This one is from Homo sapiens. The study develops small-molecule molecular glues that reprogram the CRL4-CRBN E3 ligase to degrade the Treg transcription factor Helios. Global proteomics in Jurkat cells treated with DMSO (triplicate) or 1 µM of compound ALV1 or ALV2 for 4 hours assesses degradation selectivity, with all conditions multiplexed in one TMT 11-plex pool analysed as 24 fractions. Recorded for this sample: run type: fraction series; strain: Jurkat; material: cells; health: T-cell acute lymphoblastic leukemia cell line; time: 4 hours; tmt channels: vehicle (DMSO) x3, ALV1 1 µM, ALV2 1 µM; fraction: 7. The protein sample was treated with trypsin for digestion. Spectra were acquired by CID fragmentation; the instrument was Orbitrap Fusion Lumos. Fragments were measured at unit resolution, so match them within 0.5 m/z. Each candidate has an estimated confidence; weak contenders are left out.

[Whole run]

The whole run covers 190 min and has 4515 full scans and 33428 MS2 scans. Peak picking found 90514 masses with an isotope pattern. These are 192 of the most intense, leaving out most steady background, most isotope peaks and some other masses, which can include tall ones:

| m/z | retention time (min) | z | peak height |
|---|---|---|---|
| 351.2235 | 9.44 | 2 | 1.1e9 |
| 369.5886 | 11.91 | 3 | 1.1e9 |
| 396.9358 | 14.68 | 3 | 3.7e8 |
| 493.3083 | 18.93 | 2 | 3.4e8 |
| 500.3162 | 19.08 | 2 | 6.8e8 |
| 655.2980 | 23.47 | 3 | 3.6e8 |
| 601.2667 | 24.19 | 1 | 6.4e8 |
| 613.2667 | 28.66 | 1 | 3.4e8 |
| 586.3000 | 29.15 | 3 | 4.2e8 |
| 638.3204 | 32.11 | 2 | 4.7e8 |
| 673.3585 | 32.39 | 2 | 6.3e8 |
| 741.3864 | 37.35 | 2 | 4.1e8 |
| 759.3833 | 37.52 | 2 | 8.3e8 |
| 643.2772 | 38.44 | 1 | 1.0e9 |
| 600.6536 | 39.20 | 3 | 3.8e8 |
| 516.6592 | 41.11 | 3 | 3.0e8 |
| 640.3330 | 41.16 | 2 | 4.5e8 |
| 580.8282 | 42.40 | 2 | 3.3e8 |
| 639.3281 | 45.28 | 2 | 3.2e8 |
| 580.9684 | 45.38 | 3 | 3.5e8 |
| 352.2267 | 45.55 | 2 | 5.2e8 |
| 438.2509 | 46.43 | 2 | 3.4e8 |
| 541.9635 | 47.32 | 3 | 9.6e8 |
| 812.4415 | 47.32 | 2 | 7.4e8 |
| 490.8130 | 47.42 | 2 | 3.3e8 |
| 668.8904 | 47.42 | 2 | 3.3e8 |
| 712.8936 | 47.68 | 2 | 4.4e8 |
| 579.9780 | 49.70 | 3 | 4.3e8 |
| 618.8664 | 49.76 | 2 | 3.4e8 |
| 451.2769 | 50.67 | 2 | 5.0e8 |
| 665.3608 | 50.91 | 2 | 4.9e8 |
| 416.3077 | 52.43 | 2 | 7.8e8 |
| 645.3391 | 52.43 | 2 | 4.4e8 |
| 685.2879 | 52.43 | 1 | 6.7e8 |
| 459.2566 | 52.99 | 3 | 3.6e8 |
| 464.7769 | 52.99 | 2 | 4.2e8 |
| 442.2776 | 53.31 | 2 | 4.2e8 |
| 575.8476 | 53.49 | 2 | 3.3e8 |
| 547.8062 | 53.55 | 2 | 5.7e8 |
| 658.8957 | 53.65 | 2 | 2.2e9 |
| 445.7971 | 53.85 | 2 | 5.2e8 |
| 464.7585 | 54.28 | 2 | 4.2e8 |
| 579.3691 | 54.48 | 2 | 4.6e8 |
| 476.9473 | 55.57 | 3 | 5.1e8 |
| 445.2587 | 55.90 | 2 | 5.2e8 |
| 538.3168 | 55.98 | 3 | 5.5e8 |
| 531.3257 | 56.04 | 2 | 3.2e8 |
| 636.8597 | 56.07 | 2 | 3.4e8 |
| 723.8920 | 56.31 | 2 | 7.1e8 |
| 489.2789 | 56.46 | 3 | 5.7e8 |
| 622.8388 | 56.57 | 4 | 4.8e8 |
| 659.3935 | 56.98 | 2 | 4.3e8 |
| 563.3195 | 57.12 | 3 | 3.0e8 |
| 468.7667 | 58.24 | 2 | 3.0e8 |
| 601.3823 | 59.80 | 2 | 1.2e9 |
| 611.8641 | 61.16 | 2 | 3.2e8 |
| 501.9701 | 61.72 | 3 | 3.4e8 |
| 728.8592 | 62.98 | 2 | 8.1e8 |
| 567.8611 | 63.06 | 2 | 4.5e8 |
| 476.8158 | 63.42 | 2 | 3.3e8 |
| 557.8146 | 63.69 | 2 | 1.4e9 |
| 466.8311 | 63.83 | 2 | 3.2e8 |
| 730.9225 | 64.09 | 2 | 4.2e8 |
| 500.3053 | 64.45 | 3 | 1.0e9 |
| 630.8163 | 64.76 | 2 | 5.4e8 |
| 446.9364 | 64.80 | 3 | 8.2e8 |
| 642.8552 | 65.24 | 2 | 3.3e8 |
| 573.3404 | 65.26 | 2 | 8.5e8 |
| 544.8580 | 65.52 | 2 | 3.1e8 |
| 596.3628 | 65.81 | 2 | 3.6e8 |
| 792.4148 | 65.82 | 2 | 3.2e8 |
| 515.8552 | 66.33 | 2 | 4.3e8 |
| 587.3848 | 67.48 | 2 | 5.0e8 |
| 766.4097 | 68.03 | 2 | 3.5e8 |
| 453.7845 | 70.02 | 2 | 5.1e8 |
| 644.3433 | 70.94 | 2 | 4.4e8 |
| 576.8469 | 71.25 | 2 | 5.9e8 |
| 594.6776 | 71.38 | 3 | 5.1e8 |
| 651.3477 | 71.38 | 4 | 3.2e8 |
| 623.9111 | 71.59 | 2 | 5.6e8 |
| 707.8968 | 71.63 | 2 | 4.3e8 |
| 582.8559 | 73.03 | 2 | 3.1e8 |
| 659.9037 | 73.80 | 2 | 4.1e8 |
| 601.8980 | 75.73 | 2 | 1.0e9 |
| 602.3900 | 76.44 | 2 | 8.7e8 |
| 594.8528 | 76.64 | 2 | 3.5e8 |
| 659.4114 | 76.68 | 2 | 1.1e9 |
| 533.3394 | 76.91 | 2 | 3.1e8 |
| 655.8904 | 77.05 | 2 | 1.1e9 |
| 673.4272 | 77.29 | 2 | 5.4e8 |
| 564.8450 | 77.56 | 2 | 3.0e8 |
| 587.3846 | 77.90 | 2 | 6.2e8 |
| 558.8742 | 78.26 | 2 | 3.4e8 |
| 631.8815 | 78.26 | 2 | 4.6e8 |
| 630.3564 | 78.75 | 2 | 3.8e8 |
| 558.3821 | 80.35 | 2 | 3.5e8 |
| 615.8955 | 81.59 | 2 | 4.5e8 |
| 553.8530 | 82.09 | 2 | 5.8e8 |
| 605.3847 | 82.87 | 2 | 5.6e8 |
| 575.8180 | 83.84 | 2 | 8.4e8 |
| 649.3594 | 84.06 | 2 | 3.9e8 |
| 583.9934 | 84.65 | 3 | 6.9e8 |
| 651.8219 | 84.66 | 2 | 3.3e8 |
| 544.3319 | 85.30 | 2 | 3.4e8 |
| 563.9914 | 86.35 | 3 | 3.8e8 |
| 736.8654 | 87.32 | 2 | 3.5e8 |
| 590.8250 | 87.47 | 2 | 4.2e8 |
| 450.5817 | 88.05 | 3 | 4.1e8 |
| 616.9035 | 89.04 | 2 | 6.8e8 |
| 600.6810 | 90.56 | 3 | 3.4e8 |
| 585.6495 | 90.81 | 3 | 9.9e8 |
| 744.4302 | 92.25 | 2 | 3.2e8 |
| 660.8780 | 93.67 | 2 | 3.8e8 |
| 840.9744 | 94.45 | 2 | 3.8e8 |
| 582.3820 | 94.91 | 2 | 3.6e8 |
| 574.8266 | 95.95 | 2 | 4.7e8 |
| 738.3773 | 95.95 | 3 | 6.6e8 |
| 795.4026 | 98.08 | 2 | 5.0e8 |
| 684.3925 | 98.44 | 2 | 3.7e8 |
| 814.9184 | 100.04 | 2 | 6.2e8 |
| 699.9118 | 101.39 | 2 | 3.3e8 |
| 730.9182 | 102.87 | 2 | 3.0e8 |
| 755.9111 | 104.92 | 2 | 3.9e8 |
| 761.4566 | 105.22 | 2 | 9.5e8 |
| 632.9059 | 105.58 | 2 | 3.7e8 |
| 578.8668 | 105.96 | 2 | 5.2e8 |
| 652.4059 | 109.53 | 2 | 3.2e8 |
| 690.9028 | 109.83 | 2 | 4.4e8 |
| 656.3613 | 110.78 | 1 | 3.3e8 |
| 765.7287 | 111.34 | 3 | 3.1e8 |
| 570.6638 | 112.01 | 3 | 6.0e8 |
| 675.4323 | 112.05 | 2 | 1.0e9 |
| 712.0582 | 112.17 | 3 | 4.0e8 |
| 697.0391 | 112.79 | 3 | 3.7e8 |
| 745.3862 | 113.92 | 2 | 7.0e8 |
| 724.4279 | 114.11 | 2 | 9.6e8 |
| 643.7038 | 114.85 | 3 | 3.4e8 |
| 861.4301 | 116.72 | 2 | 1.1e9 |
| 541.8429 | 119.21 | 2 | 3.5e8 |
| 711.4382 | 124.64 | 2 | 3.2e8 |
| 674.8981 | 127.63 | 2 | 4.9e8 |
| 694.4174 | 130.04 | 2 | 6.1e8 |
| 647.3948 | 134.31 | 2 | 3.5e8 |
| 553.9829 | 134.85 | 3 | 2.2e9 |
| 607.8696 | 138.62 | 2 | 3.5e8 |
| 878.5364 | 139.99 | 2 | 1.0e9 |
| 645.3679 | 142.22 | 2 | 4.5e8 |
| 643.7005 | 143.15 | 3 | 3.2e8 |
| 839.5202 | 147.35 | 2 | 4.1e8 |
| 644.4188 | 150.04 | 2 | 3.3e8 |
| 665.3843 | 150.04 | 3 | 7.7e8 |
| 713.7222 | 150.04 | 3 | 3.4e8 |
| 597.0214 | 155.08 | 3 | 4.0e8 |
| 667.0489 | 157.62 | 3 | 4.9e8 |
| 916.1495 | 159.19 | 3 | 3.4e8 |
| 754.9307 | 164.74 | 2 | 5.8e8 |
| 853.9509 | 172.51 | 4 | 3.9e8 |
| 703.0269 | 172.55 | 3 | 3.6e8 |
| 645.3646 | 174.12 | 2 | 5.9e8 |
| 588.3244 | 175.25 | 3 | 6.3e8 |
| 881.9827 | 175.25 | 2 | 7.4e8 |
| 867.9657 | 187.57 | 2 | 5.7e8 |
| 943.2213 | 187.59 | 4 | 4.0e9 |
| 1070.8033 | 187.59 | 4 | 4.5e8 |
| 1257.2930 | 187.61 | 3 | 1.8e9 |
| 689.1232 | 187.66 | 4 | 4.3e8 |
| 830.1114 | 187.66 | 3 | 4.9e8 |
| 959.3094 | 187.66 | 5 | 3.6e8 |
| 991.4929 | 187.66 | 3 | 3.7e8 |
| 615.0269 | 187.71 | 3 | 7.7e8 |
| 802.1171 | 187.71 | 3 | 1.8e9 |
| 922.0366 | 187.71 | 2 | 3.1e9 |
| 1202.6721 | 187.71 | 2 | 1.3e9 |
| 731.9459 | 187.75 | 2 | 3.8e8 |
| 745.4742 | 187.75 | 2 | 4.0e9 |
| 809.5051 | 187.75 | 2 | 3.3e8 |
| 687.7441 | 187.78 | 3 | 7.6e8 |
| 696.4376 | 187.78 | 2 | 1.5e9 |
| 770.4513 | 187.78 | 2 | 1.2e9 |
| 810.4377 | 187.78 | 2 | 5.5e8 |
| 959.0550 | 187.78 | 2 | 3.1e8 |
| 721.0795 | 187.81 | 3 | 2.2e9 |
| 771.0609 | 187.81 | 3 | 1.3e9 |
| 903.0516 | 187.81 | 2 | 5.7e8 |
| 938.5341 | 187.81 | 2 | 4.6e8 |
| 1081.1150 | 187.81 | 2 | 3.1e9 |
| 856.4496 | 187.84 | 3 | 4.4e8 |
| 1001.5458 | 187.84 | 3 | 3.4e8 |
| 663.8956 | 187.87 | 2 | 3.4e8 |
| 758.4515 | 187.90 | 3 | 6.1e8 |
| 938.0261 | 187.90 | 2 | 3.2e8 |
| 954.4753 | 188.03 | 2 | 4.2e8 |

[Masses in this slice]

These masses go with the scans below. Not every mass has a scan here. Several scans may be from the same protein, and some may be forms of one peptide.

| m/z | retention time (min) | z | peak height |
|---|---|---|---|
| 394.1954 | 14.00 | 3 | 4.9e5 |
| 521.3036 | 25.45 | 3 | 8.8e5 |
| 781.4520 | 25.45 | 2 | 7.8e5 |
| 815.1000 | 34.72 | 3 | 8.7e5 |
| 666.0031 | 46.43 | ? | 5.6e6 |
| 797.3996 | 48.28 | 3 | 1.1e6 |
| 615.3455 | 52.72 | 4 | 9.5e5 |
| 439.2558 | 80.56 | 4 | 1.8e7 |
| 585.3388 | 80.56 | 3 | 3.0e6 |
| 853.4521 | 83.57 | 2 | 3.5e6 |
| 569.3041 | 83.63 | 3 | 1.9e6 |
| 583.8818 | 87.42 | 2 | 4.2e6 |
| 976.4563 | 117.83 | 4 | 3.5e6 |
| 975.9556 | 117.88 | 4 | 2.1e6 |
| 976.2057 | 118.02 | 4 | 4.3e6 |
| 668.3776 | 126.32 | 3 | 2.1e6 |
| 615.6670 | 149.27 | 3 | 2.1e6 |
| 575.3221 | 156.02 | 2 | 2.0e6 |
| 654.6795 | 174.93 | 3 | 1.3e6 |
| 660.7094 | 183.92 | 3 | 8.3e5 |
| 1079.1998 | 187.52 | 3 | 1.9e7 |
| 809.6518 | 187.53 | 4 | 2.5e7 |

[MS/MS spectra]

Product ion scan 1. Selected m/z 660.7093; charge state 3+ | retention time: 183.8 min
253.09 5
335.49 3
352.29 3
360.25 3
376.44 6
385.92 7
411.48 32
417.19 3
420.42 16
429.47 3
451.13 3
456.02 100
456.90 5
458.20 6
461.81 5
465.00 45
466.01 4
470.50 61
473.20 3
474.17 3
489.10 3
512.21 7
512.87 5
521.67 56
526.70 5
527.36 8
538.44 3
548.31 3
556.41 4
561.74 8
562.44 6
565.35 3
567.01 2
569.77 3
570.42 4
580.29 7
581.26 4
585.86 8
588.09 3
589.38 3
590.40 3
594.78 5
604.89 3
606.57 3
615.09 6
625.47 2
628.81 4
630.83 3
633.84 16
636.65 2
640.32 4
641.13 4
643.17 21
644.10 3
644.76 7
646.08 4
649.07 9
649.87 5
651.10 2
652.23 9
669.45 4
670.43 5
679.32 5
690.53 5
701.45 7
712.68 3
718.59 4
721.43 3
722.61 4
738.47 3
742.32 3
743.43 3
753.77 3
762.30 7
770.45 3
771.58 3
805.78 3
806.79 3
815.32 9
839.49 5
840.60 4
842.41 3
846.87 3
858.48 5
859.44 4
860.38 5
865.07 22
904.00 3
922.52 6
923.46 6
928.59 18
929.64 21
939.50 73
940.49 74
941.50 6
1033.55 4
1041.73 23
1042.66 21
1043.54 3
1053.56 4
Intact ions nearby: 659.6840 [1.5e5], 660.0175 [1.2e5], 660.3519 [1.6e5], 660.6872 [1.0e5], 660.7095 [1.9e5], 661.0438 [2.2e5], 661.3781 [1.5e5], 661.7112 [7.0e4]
Suggested sequence: [+229.1629]-NVLITSALPYVNNVPH
Assignment confidence: 0.99
Next best: nothing close
From: Methionine--tRNA ligase, cytoplasmic (MARS1, P56192)
Ion assignments: y2 at 253.09; y3 at 352.29; b7^2 at 465.00; y8^2 at 470.50; b8^2 at 521.67; b3 at 556.41; y5 at 580.29; b4 at 669.45; y6 at 679.32; b5 at 770.45; b13^2 at 815.32; y7 at 842.41; b7 at 928.59; y8 at 939.50; b8 at 1041.73

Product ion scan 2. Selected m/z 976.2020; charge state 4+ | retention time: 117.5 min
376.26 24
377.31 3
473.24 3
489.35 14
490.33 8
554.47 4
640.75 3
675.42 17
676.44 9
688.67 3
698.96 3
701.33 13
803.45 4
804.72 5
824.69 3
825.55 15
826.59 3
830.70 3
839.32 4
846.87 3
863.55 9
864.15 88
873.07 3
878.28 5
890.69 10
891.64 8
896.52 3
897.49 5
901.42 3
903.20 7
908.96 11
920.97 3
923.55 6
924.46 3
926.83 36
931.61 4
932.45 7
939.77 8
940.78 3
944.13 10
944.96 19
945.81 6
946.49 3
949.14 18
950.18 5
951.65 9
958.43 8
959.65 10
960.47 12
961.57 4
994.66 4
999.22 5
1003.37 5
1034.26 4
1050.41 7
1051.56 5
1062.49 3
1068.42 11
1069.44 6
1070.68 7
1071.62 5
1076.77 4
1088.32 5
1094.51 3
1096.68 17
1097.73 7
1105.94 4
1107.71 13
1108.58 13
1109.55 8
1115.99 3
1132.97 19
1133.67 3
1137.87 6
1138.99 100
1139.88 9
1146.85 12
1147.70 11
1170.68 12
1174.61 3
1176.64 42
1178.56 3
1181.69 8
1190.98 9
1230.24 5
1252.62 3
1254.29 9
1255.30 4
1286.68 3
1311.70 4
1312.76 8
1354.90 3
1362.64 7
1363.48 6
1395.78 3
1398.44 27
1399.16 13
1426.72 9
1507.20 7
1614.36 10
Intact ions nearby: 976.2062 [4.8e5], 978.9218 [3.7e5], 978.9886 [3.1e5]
Suggested sequence: [+229.1629]-DAGPPGDTQ[+0.9840]PDC[+57.0215]HAPTASWTSQDTAGC[+57.0215]SQWLK[+229.1629]
Assignment confidence: 0.85
Next best: nothing close
From: Isoform 2 of TATA box-binding protein-associated factor RNA polymerase I subunit C (TAF1C, Q15572-2) (or a close relative)
Ion assignments: y1 at 376.26; y1 13C at 377.31; b3 at 473.24; y2 at 489.35; y3 at 675.42; y3 13C at 676.44; y4 at 803.45; b14^2 at 825.55; b7 at 839.32; y5 at 890.69; y14^2 at 949.14; y6 at 1050.41; b19^2 at 1096.68; y7 at 1107.71; b20^2 at 1146.85; y8 at 1178.56; b21^2 at 1190.98; b24^2 at 1362.64; b25^2 at 1398.44; b26^2 at 1426.72; b29^2 at 1614.36

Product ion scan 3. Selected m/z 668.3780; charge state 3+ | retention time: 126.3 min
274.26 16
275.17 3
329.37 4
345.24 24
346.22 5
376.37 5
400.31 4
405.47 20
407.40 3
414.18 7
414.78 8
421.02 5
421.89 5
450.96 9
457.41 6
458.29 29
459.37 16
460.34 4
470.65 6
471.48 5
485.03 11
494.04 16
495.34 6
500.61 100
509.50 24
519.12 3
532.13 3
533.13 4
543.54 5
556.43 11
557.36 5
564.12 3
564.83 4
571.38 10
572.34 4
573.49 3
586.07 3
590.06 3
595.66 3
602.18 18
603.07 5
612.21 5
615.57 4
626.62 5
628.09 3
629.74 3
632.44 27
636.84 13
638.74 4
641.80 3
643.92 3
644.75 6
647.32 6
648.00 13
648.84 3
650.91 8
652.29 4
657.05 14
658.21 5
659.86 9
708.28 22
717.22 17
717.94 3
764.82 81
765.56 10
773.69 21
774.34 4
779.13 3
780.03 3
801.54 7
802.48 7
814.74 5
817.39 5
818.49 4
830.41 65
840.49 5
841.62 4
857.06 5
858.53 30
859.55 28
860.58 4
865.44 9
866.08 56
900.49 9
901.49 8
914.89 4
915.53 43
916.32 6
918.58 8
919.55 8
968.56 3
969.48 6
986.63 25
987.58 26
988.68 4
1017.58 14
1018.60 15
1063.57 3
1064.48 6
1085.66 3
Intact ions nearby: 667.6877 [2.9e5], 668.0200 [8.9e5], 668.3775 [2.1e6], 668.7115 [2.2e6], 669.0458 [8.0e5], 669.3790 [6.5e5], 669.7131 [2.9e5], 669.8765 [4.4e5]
Suggested sequence: [+229.1629]-QVVTC[+57.0215]TVQGETLLAVR
Assignment confidence: 0.99
Next best: nothing close
From: Isoform 2 of TATA box-binding protein-associated factor RNA polymerase I subunit C (TAF1C, Q15572-2)
Ion assignments: y2 at 274.26; y3 at 345.24; b2 at 457.41; y4 at 458.29; y9^2 at 494.04; b3 at 556.43; b3 13C at 557.36; y5 at 571.38; y5 13C at 572.34; b9^2 at 602.18; b11^2 at 717.22; b12^2 or y14^2 at 773.69; y7 at 801.54; b5 at 817.39; b13^2 at 830.41; y8 at 858.53; b14^2 at 865.44; b6-H2O at 900.49; b6 at 918.58; y9 at 986.63; b7 at 1017.58; y10 at 1085.66

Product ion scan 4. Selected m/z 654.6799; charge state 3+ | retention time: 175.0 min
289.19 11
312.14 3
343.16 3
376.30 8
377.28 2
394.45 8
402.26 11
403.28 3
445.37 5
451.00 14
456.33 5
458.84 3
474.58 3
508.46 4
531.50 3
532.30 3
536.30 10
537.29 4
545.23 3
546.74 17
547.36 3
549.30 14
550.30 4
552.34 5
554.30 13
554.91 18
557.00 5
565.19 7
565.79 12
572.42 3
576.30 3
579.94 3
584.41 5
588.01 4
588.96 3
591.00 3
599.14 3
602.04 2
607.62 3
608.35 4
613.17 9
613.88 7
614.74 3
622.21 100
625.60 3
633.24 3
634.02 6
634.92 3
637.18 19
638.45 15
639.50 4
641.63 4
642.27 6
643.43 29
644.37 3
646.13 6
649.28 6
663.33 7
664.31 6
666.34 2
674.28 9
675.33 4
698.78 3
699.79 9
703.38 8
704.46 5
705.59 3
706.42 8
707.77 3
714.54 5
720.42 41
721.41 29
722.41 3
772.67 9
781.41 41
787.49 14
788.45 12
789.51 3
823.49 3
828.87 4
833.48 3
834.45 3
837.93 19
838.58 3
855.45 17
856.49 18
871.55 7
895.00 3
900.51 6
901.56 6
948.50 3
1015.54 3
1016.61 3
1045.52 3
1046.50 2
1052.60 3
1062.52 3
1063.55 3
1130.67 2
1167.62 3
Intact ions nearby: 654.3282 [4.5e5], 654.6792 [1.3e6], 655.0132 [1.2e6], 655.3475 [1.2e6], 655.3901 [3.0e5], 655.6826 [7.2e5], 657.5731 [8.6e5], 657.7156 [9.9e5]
Suggested sequence: [+229.1629]-NNSELLN[+0.9840]NLGNFINR
Assignment confidence: 0.55
Next best: [+229.1629]-N[+0.9840]NSELLNNLGNFINR [0.20]; [+229.1629]-NNSELLNN[+0.9840]LGNFINR [0.10]; [+229.1629]-NN[+0.9840]SELLNNLGNFINR [0.10]
These differ only in where the modification sits.
From: Methionine--tRNA ligase, cytoplasmic (MARS1, P56192)
Ion assignments for the first candidate: y2 at 289.19; b5^2 at 394.45; y3 at 402.26; y3 13C at 403.28; b6^2 at 451.00; b3 at 545.23; y4 at 549.30; y4 13C at 550.30; b9^2 at 622.21; y5 at 663.33; b4 at 674.28; b4 13C at 675.33; y6-NH3 at 703.38; y6 at 720.42; b5 at 787.49; y7 at 833.48; b13^2 at 837.93; b6 at 900.51; b7 at 1015.54; y9 at 1062.52

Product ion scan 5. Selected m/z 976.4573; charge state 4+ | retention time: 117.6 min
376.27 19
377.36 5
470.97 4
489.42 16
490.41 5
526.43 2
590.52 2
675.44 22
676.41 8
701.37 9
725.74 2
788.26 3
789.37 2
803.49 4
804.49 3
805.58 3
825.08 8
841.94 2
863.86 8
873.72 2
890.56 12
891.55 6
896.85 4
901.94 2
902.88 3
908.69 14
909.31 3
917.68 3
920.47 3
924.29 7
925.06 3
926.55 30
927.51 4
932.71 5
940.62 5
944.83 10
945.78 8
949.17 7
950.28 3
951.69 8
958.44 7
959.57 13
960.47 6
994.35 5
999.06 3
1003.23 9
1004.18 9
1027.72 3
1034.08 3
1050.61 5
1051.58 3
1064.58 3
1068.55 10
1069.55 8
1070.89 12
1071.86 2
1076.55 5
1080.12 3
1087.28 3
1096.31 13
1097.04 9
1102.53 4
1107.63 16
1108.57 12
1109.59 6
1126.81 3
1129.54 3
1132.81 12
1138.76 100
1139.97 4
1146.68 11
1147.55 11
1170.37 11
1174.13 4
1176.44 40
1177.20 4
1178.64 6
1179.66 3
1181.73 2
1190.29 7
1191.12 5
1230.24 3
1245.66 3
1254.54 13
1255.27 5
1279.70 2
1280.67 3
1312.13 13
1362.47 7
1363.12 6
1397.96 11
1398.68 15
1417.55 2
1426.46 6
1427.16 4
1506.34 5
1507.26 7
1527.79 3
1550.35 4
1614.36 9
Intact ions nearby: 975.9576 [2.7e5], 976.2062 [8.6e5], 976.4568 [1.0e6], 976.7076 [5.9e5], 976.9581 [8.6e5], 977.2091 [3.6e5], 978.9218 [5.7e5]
Suggested sequence: [+229.1629]-DAGPPGDTQPDC[+57.0215]HAPTASWTSQDTAGC[+57.0215]SQWLK[+229.1629] at M+2
Assignment confidence: 0.90
Next best: [+229.1629]-DAGPPGDTQPDC[+57.0215]HAPTASWTSQ[+0.9840]DTAGC[+57.0215]SQWLK[+229.1629] at M+1 [0.05]
The 1 Da shift has two readings: isotope or deamidation.
From: Isoform 2 of TATA box-binding protein-associated factor RNA polymerase I subunit C (TAF1C, Q15572-2) (or a close relative)
Ion assignments for the first candidate: y1 at 376.27; y1 13C at 377.36; y2 at 489.42; y2 13C at 490.41; y3 at 675.44; y3 13C at 676.41; y4 at 803.49; b14^2 at 825.08; y5 at 890.56; y5 13C at 891.55; b8 at 940.62; b17^2 at 959.57; b18^2 at 1003.23; y6 at 1050.61; b9 at 1068.55; b9 13C at 1069.55; b19^2 at 1096.31; y7 at 1107.63; y7 13C at 1108.57; b20^2 at 1146.68; y8 at 1178.64; y8 13C at 1179.66; b22^2 at 1254.54; y9 at 1279.70; b11 at 1280.67; b25^2 at 1397.96; b27^2 at 1506.34

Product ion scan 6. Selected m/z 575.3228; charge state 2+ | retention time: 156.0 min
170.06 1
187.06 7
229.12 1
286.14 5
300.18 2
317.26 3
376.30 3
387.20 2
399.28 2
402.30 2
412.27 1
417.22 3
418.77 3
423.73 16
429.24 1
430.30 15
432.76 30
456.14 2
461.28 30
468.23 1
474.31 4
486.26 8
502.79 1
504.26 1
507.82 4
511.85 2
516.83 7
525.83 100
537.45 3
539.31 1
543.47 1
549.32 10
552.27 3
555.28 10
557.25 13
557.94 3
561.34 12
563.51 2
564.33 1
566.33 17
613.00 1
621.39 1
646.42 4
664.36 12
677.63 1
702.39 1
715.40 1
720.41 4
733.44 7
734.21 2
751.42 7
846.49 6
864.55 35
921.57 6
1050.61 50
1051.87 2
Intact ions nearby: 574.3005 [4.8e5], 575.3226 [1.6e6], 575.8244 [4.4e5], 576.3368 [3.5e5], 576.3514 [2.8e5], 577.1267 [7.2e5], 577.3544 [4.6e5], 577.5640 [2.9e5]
Suggested sequence: not identified

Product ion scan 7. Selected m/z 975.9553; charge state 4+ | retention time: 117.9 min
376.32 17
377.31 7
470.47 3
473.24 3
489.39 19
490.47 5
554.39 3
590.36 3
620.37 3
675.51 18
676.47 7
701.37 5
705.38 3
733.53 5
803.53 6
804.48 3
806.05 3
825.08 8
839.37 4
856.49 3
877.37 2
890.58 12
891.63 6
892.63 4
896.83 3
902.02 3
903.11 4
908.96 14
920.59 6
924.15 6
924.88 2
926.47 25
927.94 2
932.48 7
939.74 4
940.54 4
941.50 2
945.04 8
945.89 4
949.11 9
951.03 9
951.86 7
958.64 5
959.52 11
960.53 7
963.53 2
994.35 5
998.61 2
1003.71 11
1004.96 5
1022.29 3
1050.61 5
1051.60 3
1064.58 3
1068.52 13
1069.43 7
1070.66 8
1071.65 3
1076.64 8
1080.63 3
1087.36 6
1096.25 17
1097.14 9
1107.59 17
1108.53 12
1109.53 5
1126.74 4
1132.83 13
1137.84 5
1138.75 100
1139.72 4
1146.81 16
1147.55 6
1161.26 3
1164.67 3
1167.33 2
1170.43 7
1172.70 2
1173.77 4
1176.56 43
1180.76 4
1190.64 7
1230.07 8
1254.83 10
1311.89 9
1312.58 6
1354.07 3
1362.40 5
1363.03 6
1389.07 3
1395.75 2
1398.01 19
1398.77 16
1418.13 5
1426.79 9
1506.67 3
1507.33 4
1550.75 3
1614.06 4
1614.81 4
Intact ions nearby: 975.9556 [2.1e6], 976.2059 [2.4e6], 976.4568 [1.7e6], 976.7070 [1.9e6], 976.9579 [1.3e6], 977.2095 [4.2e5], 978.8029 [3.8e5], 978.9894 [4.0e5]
Relative to scan 2, this peptide measures about 0.99 Da lighter. The peaks in common include scan 2's y1, y2, y3, y4, y5, y6, y7 and y14^2.
Suggested sequence: [+229.1629]-DAGPPGDTQPDC[+57.0215]HAPTASWTSQDTAGC[+57.0215]SQWLK[+229.1629]
Assignment confidence: 0.99
Next best: nothing close
From: Isoform 2 of TATA box-binding protein-associated factor RNA polymerase I subunit C (TAF1C, Q15572-2) (or a close relative)
Ion assignments: y1 at 376.32; b3 at 473.24; y2 at 489.39; y2 13C at 490.47; y3 at 675.51; y3 13C at 676.47; y4 at 803.53; y4 13C at 804.48; b14^2 at 825.08; b7 at 839.37; y5 at 890.58; y5 13C at 891.63; y14^2 at 949.11; b17^2 at 959.52; y6 at 1050.61; b9 at 1068.52; b9 13C at 1069.43; b19^2 at 1096.25; y7 at 1107.59; y7 13C at 1108.53; b20^2 at 1146.81; b10-H2O at 1147.55; b23^2 at 1311.89; b25^2 at 1398.01

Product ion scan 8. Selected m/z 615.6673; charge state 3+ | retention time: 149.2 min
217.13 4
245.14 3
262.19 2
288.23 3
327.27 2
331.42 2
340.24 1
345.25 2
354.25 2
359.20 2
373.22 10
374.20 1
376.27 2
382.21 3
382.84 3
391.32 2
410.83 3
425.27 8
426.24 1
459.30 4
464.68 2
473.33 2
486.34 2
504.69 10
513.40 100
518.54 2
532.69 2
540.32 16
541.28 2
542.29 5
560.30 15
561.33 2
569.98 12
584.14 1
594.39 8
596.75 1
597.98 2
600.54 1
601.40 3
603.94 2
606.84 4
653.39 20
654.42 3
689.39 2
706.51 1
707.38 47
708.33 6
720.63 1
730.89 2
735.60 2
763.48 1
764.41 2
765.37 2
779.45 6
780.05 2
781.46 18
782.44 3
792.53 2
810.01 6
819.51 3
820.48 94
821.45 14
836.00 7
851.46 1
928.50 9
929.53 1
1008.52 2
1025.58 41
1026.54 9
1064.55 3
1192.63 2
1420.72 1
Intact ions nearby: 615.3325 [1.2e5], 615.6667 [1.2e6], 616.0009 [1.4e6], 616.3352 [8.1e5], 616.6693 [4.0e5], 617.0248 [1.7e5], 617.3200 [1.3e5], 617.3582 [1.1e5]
Suggested sequence: [+229.1629]-ENSFLPFQIDHIR
Assignment confidence: 0.99
Next best: nothing close
From: Dual specificity protein kinase CLK4 (CLK4, Q9HAZ1)
Ion assignments: y2 at 288.23; y6-H2O^2 at 382.21; b5^2 at 410.83; y3 at 425.27; y3 13C at 426.24; b6^2 at 459.30; y7^2 at 464.68; y8-NH3^2 or y8-H2O^2 at 504.69; y8^2 at 513.40; y4 at 540.32; y4 13C at 541.28; b3-H2O at 542.29; b3 at 560.30; b3 13C at 561.33; y9^2 at 569.98; y5 at 653.39; y5 13C at 654.42; b4 at 707.38; b4 13C at 708.33; y6-NH3 at 764.41; b11^2 at 779.45; y6 at 781.46; y6 13C at 782.44; a5 at 792.53; b5 at 820.48; b5 13C at 821.45; b12^2 at 836.00; y7 at 928.50; y7 13C at 929.53; y8 at 1025.58; y8 13C at 1026.54; b7 at 1064.55; b8 at 1192.63; b10 at 1420.72

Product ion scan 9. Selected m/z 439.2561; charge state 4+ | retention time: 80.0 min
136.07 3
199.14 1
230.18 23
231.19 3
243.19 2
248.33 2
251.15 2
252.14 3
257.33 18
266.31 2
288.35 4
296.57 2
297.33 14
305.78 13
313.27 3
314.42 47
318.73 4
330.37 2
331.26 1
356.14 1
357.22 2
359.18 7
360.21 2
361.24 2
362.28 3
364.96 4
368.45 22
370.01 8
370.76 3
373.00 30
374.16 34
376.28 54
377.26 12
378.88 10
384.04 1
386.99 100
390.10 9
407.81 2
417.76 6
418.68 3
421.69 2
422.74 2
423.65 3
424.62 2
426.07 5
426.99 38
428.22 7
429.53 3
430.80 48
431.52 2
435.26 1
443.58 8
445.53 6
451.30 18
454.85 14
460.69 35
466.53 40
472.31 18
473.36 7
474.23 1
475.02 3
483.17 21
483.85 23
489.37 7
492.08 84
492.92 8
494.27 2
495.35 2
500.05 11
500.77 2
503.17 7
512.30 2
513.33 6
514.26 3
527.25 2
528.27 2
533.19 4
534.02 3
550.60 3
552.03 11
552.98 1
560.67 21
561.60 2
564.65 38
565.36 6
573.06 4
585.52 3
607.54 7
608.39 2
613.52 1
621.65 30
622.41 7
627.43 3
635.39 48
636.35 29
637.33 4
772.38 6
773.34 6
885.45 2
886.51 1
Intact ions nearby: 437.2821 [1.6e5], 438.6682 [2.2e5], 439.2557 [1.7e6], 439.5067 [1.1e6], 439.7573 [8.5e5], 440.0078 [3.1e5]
Suggested sequence: [+229.1629]-ELYHILENHK[+229.1629]
Assignment confidence: 0.99
Next best: nothing close
From: Homeobox protein SIX6 (SIX6, O95475)
Ion assignments: imm. Y at 136.07; y2^2 at 257.33; y3^2 at 314.42; b1 at 359.18; b1 13C at 360.21; y7^3 at 374.16; y1 at 376.28; y1 13C at 377.26; y4^2 at 378.88; b4^2 at 386.99; b9^3 at 460.69; b2 at 472.31; b2 13C at 473.36; y6^2 at 492.08; b6^2 at 500.05; y2 at 513.33; y7^2 at 560.67; b7^2 at 564.65; b8^2 at 621.65; y3 at 627.43; b3 at 635.39; b4 at 772.38

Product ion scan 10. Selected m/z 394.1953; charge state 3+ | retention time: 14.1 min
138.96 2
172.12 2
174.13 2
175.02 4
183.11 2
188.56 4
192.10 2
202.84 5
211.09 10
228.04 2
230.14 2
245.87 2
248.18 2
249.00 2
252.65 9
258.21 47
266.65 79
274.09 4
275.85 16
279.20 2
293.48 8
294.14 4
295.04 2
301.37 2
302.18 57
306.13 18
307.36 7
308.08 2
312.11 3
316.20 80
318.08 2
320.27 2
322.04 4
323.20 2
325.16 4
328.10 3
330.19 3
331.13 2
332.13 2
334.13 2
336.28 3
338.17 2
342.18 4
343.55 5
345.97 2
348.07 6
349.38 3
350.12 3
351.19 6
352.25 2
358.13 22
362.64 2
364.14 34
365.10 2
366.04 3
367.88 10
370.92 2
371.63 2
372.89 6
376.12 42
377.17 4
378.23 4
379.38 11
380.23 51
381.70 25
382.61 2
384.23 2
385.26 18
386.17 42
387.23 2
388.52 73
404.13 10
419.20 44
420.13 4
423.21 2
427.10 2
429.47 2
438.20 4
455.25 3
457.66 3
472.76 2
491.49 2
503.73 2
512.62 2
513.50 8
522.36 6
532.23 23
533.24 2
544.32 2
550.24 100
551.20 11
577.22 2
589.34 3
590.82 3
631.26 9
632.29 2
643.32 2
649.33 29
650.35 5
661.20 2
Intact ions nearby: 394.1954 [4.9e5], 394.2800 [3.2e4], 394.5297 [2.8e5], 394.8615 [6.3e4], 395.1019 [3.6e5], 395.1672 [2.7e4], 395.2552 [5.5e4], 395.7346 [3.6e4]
Suggested sequence: unknown

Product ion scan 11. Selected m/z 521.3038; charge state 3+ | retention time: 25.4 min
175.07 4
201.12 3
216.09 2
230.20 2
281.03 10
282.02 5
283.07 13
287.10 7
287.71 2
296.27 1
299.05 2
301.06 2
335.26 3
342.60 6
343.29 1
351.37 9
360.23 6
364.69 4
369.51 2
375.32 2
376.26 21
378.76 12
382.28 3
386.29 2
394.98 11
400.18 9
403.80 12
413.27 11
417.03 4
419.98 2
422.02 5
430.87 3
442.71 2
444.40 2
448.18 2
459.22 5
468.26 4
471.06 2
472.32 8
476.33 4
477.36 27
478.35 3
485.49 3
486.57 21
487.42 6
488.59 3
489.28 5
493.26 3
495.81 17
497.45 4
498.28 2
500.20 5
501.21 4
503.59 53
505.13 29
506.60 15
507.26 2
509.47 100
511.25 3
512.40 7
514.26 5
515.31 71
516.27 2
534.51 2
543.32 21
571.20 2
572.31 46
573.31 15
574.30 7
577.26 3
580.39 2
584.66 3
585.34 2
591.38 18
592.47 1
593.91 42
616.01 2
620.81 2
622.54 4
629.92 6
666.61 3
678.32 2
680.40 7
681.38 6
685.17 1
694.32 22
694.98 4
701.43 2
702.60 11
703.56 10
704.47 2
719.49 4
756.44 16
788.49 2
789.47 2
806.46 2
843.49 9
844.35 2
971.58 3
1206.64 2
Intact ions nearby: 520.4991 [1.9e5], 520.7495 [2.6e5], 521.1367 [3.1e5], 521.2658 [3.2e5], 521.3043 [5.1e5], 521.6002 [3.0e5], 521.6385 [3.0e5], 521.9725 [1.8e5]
Suggested sequence: [+229.1629]-TLQPSSQNTK[+229.1629]
Assignment confidence: 0.99
Next best: nothing close
From: Chromatin assembly factor 1 subunit B (CHAF1B, Q13112)
Ion assignments: y4^2 at 360.23; y1 at 376.26; b5^2 at 378.76; y5^2 at 403.80; b6-H2O^2 at 413.27; b2 at 444.40; y2 at 477.36; y2 13C at 478.35; b7^2 at 486.57; y7^2 at 495.81; precursor-H2O^3 at 515.31; b8^2 at 543.32; b3 at 572.31; y3 at 591.38; y3 13C at 592.47; b9^2 at 593.91; y4 at 719.49; b5 at 756.44; y5 at 806.46; b6 at 843.49; b6 13C at 844.35; b7 at 971.58

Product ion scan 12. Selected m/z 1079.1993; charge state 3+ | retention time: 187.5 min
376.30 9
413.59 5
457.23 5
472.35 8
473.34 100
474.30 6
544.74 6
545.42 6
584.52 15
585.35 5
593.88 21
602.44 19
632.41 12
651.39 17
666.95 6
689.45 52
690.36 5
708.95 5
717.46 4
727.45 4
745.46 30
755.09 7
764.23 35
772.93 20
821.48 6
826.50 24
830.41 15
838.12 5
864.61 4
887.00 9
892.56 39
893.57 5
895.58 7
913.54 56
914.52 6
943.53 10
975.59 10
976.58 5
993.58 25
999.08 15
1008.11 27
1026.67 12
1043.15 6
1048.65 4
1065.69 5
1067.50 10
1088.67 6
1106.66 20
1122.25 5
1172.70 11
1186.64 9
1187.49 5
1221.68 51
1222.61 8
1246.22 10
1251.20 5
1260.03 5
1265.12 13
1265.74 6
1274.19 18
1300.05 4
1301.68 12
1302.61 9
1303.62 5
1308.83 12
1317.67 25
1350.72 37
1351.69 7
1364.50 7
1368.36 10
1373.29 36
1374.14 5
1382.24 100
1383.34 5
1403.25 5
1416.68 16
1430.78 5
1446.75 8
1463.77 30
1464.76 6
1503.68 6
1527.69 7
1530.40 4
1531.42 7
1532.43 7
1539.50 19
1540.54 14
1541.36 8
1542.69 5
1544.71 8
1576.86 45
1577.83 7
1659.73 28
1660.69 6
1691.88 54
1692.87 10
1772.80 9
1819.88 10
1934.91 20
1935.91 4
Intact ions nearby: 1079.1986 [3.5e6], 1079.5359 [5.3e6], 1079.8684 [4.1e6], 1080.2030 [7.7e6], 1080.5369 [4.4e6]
Suggested sequence: [+229.1629]-NSNSLFTLDELIDQDDC[+57.0215]ISHSEPK[+229.1629]
Assignment confidence: 0.99
Next best: nothing close
From: Zinc finger protein 638 (ZNF638, Q14966)
Ion assignments: y1 at 376.30; y2 at 473.34; y2 13C at 474.30; b3 at 545.42; y8^2 at 593.88; y3 at 602.44; b4 at 632.41; y9^2 at 651.39; y4 at 689.45; y4 13C at 690.36; y10^2 at 708.95; a5 at 717.46; b5-H2O at 727.45; b5 at 745.46; y11^2 at 772.93; y12-H2O^2 at 821.48; y5 at 826.50; y12^2 at 830.41; y13^2 at 887.00; b6 at 892.56; b6 13C at 893.57; y6-H2O at 895.58; y6 at 913.54; y6 13C at 914.52; y14^2 at 943.53; b7-H2O at 975.59; b7 at 993.58; y15-H2O^2 at 999.08; y15^2 at 1008.11; y7 at 1026.67; y16^2 at 1065.69; b8-H2O at 1088.67; b8 at 1106.66; y17^2 at 1122.25; y18^2 at 1172.70; y8 at 1186.64; y8 13C at 1187.49; b9 at 1221.68; b9 13C at 1222.61; y19^2 at 1246.22; b20-H2O^2 at 1265.12; b20^2 at 1274.19; y9 at 1301.68; b21-H2O^2 at 1308.83; b21^2 at 1317.67; b10 at 1350.72; b10 13C at 1351.69; b22-H2O^2 at 1373.29; b22^2 at 1382.24; y22^2 at 1403.25; y10 at 1416.68; b23^2 at 1430.78; y23^2 or b11-NH3 at 1446.75; b11 at 1463.77; b11 13C at 1464.76; y11-NH3 at 1527.69; y11 at 1544.71; b12 at 1576.86; b12 13C at 1577.83; y12 at 1659.73; y12 13C at 1660.69; b13 at 1691.88; b13 13C at 1692.87; y13 at 1772.80; b14 at 1819.88; b15 at 1934.91; b15 13C at 1935.91

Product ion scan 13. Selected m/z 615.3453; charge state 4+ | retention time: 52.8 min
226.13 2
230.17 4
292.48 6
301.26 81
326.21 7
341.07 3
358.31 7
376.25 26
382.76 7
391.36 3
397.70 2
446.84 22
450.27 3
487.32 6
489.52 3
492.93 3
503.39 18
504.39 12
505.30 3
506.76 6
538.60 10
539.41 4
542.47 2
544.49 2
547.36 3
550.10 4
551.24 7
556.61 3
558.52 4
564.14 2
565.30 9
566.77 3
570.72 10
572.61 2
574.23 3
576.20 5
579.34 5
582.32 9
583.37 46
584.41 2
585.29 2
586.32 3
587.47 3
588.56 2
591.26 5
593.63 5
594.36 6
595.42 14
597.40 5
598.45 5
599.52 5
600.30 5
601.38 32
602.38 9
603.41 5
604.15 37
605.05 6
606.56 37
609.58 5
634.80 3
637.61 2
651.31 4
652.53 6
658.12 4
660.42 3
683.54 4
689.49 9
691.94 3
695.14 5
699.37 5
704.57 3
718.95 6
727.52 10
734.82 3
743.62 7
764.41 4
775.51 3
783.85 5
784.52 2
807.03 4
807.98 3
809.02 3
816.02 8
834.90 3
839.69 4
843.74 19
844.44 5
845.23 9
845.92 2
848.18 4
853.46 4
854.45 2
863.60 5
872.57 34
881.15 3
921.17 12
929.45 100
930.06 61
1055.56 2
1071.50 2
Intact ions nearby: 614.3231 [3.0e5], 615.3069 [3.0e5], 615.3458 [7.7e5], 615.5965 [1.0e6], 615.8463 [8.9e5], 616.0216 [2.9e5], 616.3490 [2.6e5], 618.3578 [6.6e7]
Suggested sequence: [+229.1629]-HVGQLQLAQDHSSLNPQK[+229.1629]
Assignment confidence: 0.99
Next best: nothing close
From: Ubiquitin carboxyl-terminal hydrolase 44 (USP44, Q9H0E7)
Ion assignments: y3^2 at 301.26; y1 at 376.25; b6^2 at 446.84; b7^2 at 503.39; y8^2 at 570.72; b14^3 at 582.32; y3-H2O at 583.37; y3 at 601.38; y3 13C at 602.38; y11^2 at 727.52; b5 at 764.41; b14^2 at 872.57; b15^2 at 929.45

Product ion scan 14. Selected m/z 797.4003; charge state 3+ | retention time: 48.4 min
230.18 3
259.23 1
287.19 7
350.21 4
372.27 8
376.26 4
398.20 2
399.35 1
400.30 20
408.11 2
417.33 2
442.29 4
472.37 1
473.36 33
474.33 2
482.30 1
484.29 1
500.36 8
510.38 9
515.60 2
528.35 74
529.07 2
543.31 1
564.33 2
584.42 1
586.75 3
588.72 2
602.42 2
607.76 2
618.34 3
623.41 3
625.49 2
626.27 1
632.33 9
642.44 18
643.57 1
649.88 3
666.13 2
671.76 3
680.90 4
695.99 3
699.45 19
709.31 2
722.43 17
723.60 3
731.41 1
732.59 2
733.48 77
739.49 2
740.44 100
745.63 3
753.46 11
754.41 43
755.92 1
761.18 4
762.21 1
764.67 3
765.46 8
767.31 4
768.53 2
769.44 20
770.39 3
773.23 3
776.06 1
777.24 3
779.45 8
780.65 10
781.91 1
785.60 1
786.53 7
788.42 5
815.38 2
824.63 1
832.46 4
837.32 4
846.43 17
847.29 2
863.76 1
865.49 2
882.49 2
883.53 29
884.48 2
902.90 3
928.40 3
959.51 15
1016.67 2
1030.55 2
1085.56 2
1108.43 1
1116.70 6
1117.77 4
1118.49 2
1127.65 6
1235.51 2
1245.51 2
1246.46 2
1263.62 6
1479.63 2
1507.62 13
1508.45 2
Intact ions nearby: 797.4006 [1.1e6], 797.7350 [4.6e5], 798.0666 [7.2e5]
Suggested sequence: [+229.1629]-RENGEGGSC[+57.0215]SPFPSPEPK[+229.1629]
Assignment confidence: 0.99
Next best: nothing close
From: Sentrin-specific protease 5 (SENP5, Q96HI0)
Ion assignments: y4^2 at 350.21; y1 at 376.26; y6^2 at 442.29; y2 at 473.36; y2 13C at 474.33; y8^2 at 564.33; b10-H2O^2 at 623.41; b10^2 at 632.33; b11^2 at 680.90; y4 at 699.45; y11-H2O^2 at 722.43; b12^2 at 754.41; y5-NH3 at 769.44; y5-NH3 13C at 770.39; y13-H2O^2 at 779.45; y5 at 786.53; y13^2 at 788.42; b5 at 815.38; b14^2 at 846.43; y6 at 883.53; y6 13C at 884.48; b16^2 at 959.51; y8 at 1127.65; b10 at 1263.62; b12 at 1507.62; b12 13C at 1508.45

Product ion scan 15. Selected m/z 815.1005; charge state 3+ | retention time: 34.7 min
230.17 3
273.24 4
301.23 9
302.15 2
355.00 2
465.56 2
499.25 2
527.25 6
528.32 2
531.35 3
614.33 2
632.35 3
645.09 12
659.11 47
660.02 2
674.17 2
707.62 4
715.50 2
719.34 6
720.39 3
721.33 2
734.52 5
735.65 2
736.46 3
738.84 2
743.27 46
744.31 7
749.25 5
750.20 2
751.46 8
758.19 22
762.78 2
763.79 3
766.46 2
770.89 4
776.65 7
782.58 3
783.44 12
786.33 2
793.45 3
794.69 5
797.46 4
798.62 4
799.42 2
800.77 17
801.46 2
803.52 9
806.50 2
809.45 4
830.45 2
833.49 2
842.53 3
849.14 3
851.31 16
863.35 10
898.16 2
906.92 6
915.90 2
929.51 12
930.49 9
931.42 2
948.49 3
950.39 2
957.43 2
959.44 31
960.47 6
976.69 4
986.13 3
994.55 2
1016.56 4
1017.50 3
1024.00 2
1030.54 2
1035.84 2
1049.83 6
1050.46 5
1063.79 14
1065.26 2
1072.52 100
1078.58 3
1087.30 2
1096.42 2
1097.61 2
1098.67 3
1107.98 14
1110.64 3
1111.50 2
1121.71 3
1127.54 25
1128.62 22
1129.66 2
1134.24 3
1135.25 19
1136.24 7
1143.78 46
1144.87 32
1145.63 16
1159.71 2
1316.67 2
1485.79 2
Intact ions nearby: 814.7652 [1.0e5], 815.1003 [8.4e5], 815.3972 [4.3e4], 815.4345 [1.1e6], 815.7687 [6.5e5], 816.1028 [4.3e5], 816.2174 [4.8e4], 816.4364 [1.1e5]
Suggested sequence: [+229.1629]-APESESEK[+229.1629]PTPLSTGQGNR
Assignment confidence: 0.99
Next best: nothing close
From: Zinc finger protein 518A (ZNF518A, Q6AHZ1)
Ion assignments: a1 at 273.24; b1 at 301.23; b3 at 527.25; b3 13C at 528.32; y5 at 531.35; y6 at 632.35; b8^2 at 659.11; b9^2 at 707.62; y7 at 719.34; y7 13C at 720.39; y12^2 or b5 at 743.27; b10^2 at 758.19; b11^2 at 806.50; b6 at 830.45; y14^2 at 851.31; b12^2 at 863.35; y9 at 929.51; y9 13C at 930.49; b7 at 959.44; b7 13C at 960.47; y10 at 1030.54; y18^2 at 1072.52; y11 at 1127.54; b18^2 at 1135.25; b8 at 1316.67

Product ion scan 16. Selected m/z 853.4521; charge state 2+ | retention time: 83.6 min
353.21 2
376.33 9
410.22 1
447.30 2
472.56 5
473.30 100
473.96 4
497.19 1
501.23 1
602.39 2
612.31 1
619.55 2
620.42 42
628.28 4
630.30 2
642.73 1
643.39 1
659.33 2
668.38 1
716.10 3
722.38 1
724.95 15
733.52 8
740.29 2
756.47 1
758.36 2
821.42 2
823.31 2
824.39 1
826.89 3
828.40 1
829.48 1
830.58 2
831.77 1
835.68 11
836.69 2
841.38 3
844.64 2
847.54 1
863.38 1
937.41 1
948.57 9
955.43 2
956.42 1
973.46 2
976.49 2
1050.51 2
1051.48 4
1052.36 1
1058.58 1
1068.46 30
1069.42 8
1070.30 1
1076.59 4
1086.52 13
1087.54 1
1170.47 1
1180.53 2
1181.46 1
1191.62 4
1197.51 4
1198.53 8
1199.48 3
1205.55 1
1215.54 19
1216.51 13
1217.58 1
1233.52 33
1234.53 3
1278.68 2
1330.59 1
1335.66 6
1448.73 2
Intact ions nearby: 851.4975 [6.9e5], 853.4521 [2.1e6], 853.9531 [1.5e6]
Suggested sequence: EQLGSDQTNLFPK[+229.1629]
Assignment confidence: 0.99
Next best: nothing close
From: Late secretory pathway protein AVL9 homolog (AVL9, Q8NBF6)
Ion assignments: y1 at 376.33; y2 at 473.30; y3-H2O at 602.39; y3 at 620.42; b6 at 630.30; y10-H2O^2 at 659.33; y11^2 at 724.95; y4 at 733.52; b7-H2O at 740.29; b7 at 758.36; b8-H2O at 841.38; precursor-H2O^2 at 844.64; y5 at 847.54; y6 at 948.57; b9 at 973.46; b10-H2O at 1068.46; y7 at 1076.59; b10 at 1086.52; b10 13C at 1087.54; y8 at 1191.62; b11-H2O at 1215.54; b11 at 1233.52; b11 13C at 1234.53; y9 at 1278.68; y10 at 1335.66

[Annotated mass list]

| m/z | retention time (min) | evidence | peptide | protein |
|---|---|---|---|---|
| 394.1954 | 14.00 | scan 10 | no label | - |
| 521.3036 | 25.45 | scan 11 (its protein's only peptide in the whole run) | [+229.1629]-TLQPSSQNTK[+229.1629] | CHAF1B (rests on one peptide) |
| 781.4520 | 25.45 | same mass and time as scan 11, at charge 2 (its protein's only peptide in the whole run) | [+229.1629]-TLQPSSQNTK[+229.1629] | CHAF1B (rests on one peptide) |
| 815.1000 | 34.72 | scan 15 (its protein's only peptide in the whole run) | [+229.1629]-APESESEK[+229.1629]PTPLSTGQGNR | ZNF518A (rests on one peptide) |
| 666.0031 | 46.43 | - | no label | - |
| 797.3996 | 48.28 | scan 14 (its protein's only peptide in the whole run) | [+229.1629]-RENGEGGSC[+57.0215]SPFPSPEPK[+229.1629] | SENP5 (rests on one peptide) |
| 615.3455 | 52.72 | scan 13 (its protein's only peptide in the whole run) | [+229.1629]-HVGQLQLAQDHSSLNPQK[+229.1629] | USP44 (rests on one peptide) |
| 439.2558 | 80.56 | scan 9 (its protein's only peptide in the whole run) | [+229.1629]-ELYHILENHK[+229.1629] | SIX6 (rests on one peptide) |
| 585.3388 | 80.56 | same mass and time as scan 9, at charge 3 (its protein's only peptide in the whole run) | [+229.1629]-ELYHILENHK[+229.1629] | SIX6 (rests on one peptide) |
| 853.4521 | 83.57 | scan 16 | EQLGSDQTNLFPK[+229.1629] | AVL9 |
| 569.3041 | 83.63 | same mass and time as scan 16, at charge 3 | EQLGSDQTNLFPK[+229.1629] | AVL9 |
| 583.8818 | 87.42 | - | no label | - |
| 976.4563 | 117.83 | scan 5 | [+229.1629]-DAGPPGDTQPDC[+57.0215]HAPTASWTSQDTAGC[+57.0215]SQWLK[+229.1629] at M+2 | TAF1C (or a close relative) |
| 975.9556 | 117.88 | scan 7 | [+229.1629]-DAGPPGDTQPDC[+57.0215]HAPTASWTSQDTAGC[+57.0215]SQWLK[+229.1629] | TAF1C (or a close relative) |
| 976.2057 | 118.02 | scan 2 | [+229.1629]-DAGPPGDTQ[+0.9840]PDC[+57.0215]HAPTASWTSQDTAGC[+57.0215]SQWLK[+229.1629] | TAF1C (or a close relative) |
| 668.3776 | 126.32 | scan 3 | [+229.1629]-QVVTC[+57.0215]TVQGETLLAVR | TAF1C |
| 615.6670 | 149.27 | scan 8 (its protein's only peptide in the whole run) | [+229.1629]-ENSFLPFQIDHIR | CLK4 (rests on one peptide) |
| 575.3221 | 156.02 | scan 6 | no label | - |
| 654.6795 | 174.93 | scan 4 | [+229.1629]-NNSELLN[+0.9840]NLGNFINR (site uncertain) | MARS1 |
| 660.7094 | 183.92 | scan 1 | [+229.1629]-NVLITSALPYVNNVPH | MARS1 |
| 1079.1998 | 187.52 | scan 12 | [+229.1629]-NSNSLFTLDELIDQDDC[+57.0215]ISHSEPK[+229.1629] | ZNF638 |
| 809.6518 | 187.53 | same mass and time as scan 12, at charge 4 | [+229.1629]-NSNSLFTLDELIDQDDC[+57.0215]ISHSEPK[+229.1629] | ZNF638 |

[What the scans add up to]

- Scans 1 and 4: 2 peptides of Methionine--tRNA ligase, cytoplasmic (MARS1, P56192). These scans cover residues 265-280 and 642-656 of its 900 residues.
- Scans 2, 3, 5 and 7: 2 peptides of Isoform 2 of TATA box-binding protein-associated factor RNA polymerase I subunit C (TAF1C, Q15572-2). These scans cover residues 203-218 and 516-547 of its 775 residues. 1 of the peptides could also come from a close relative.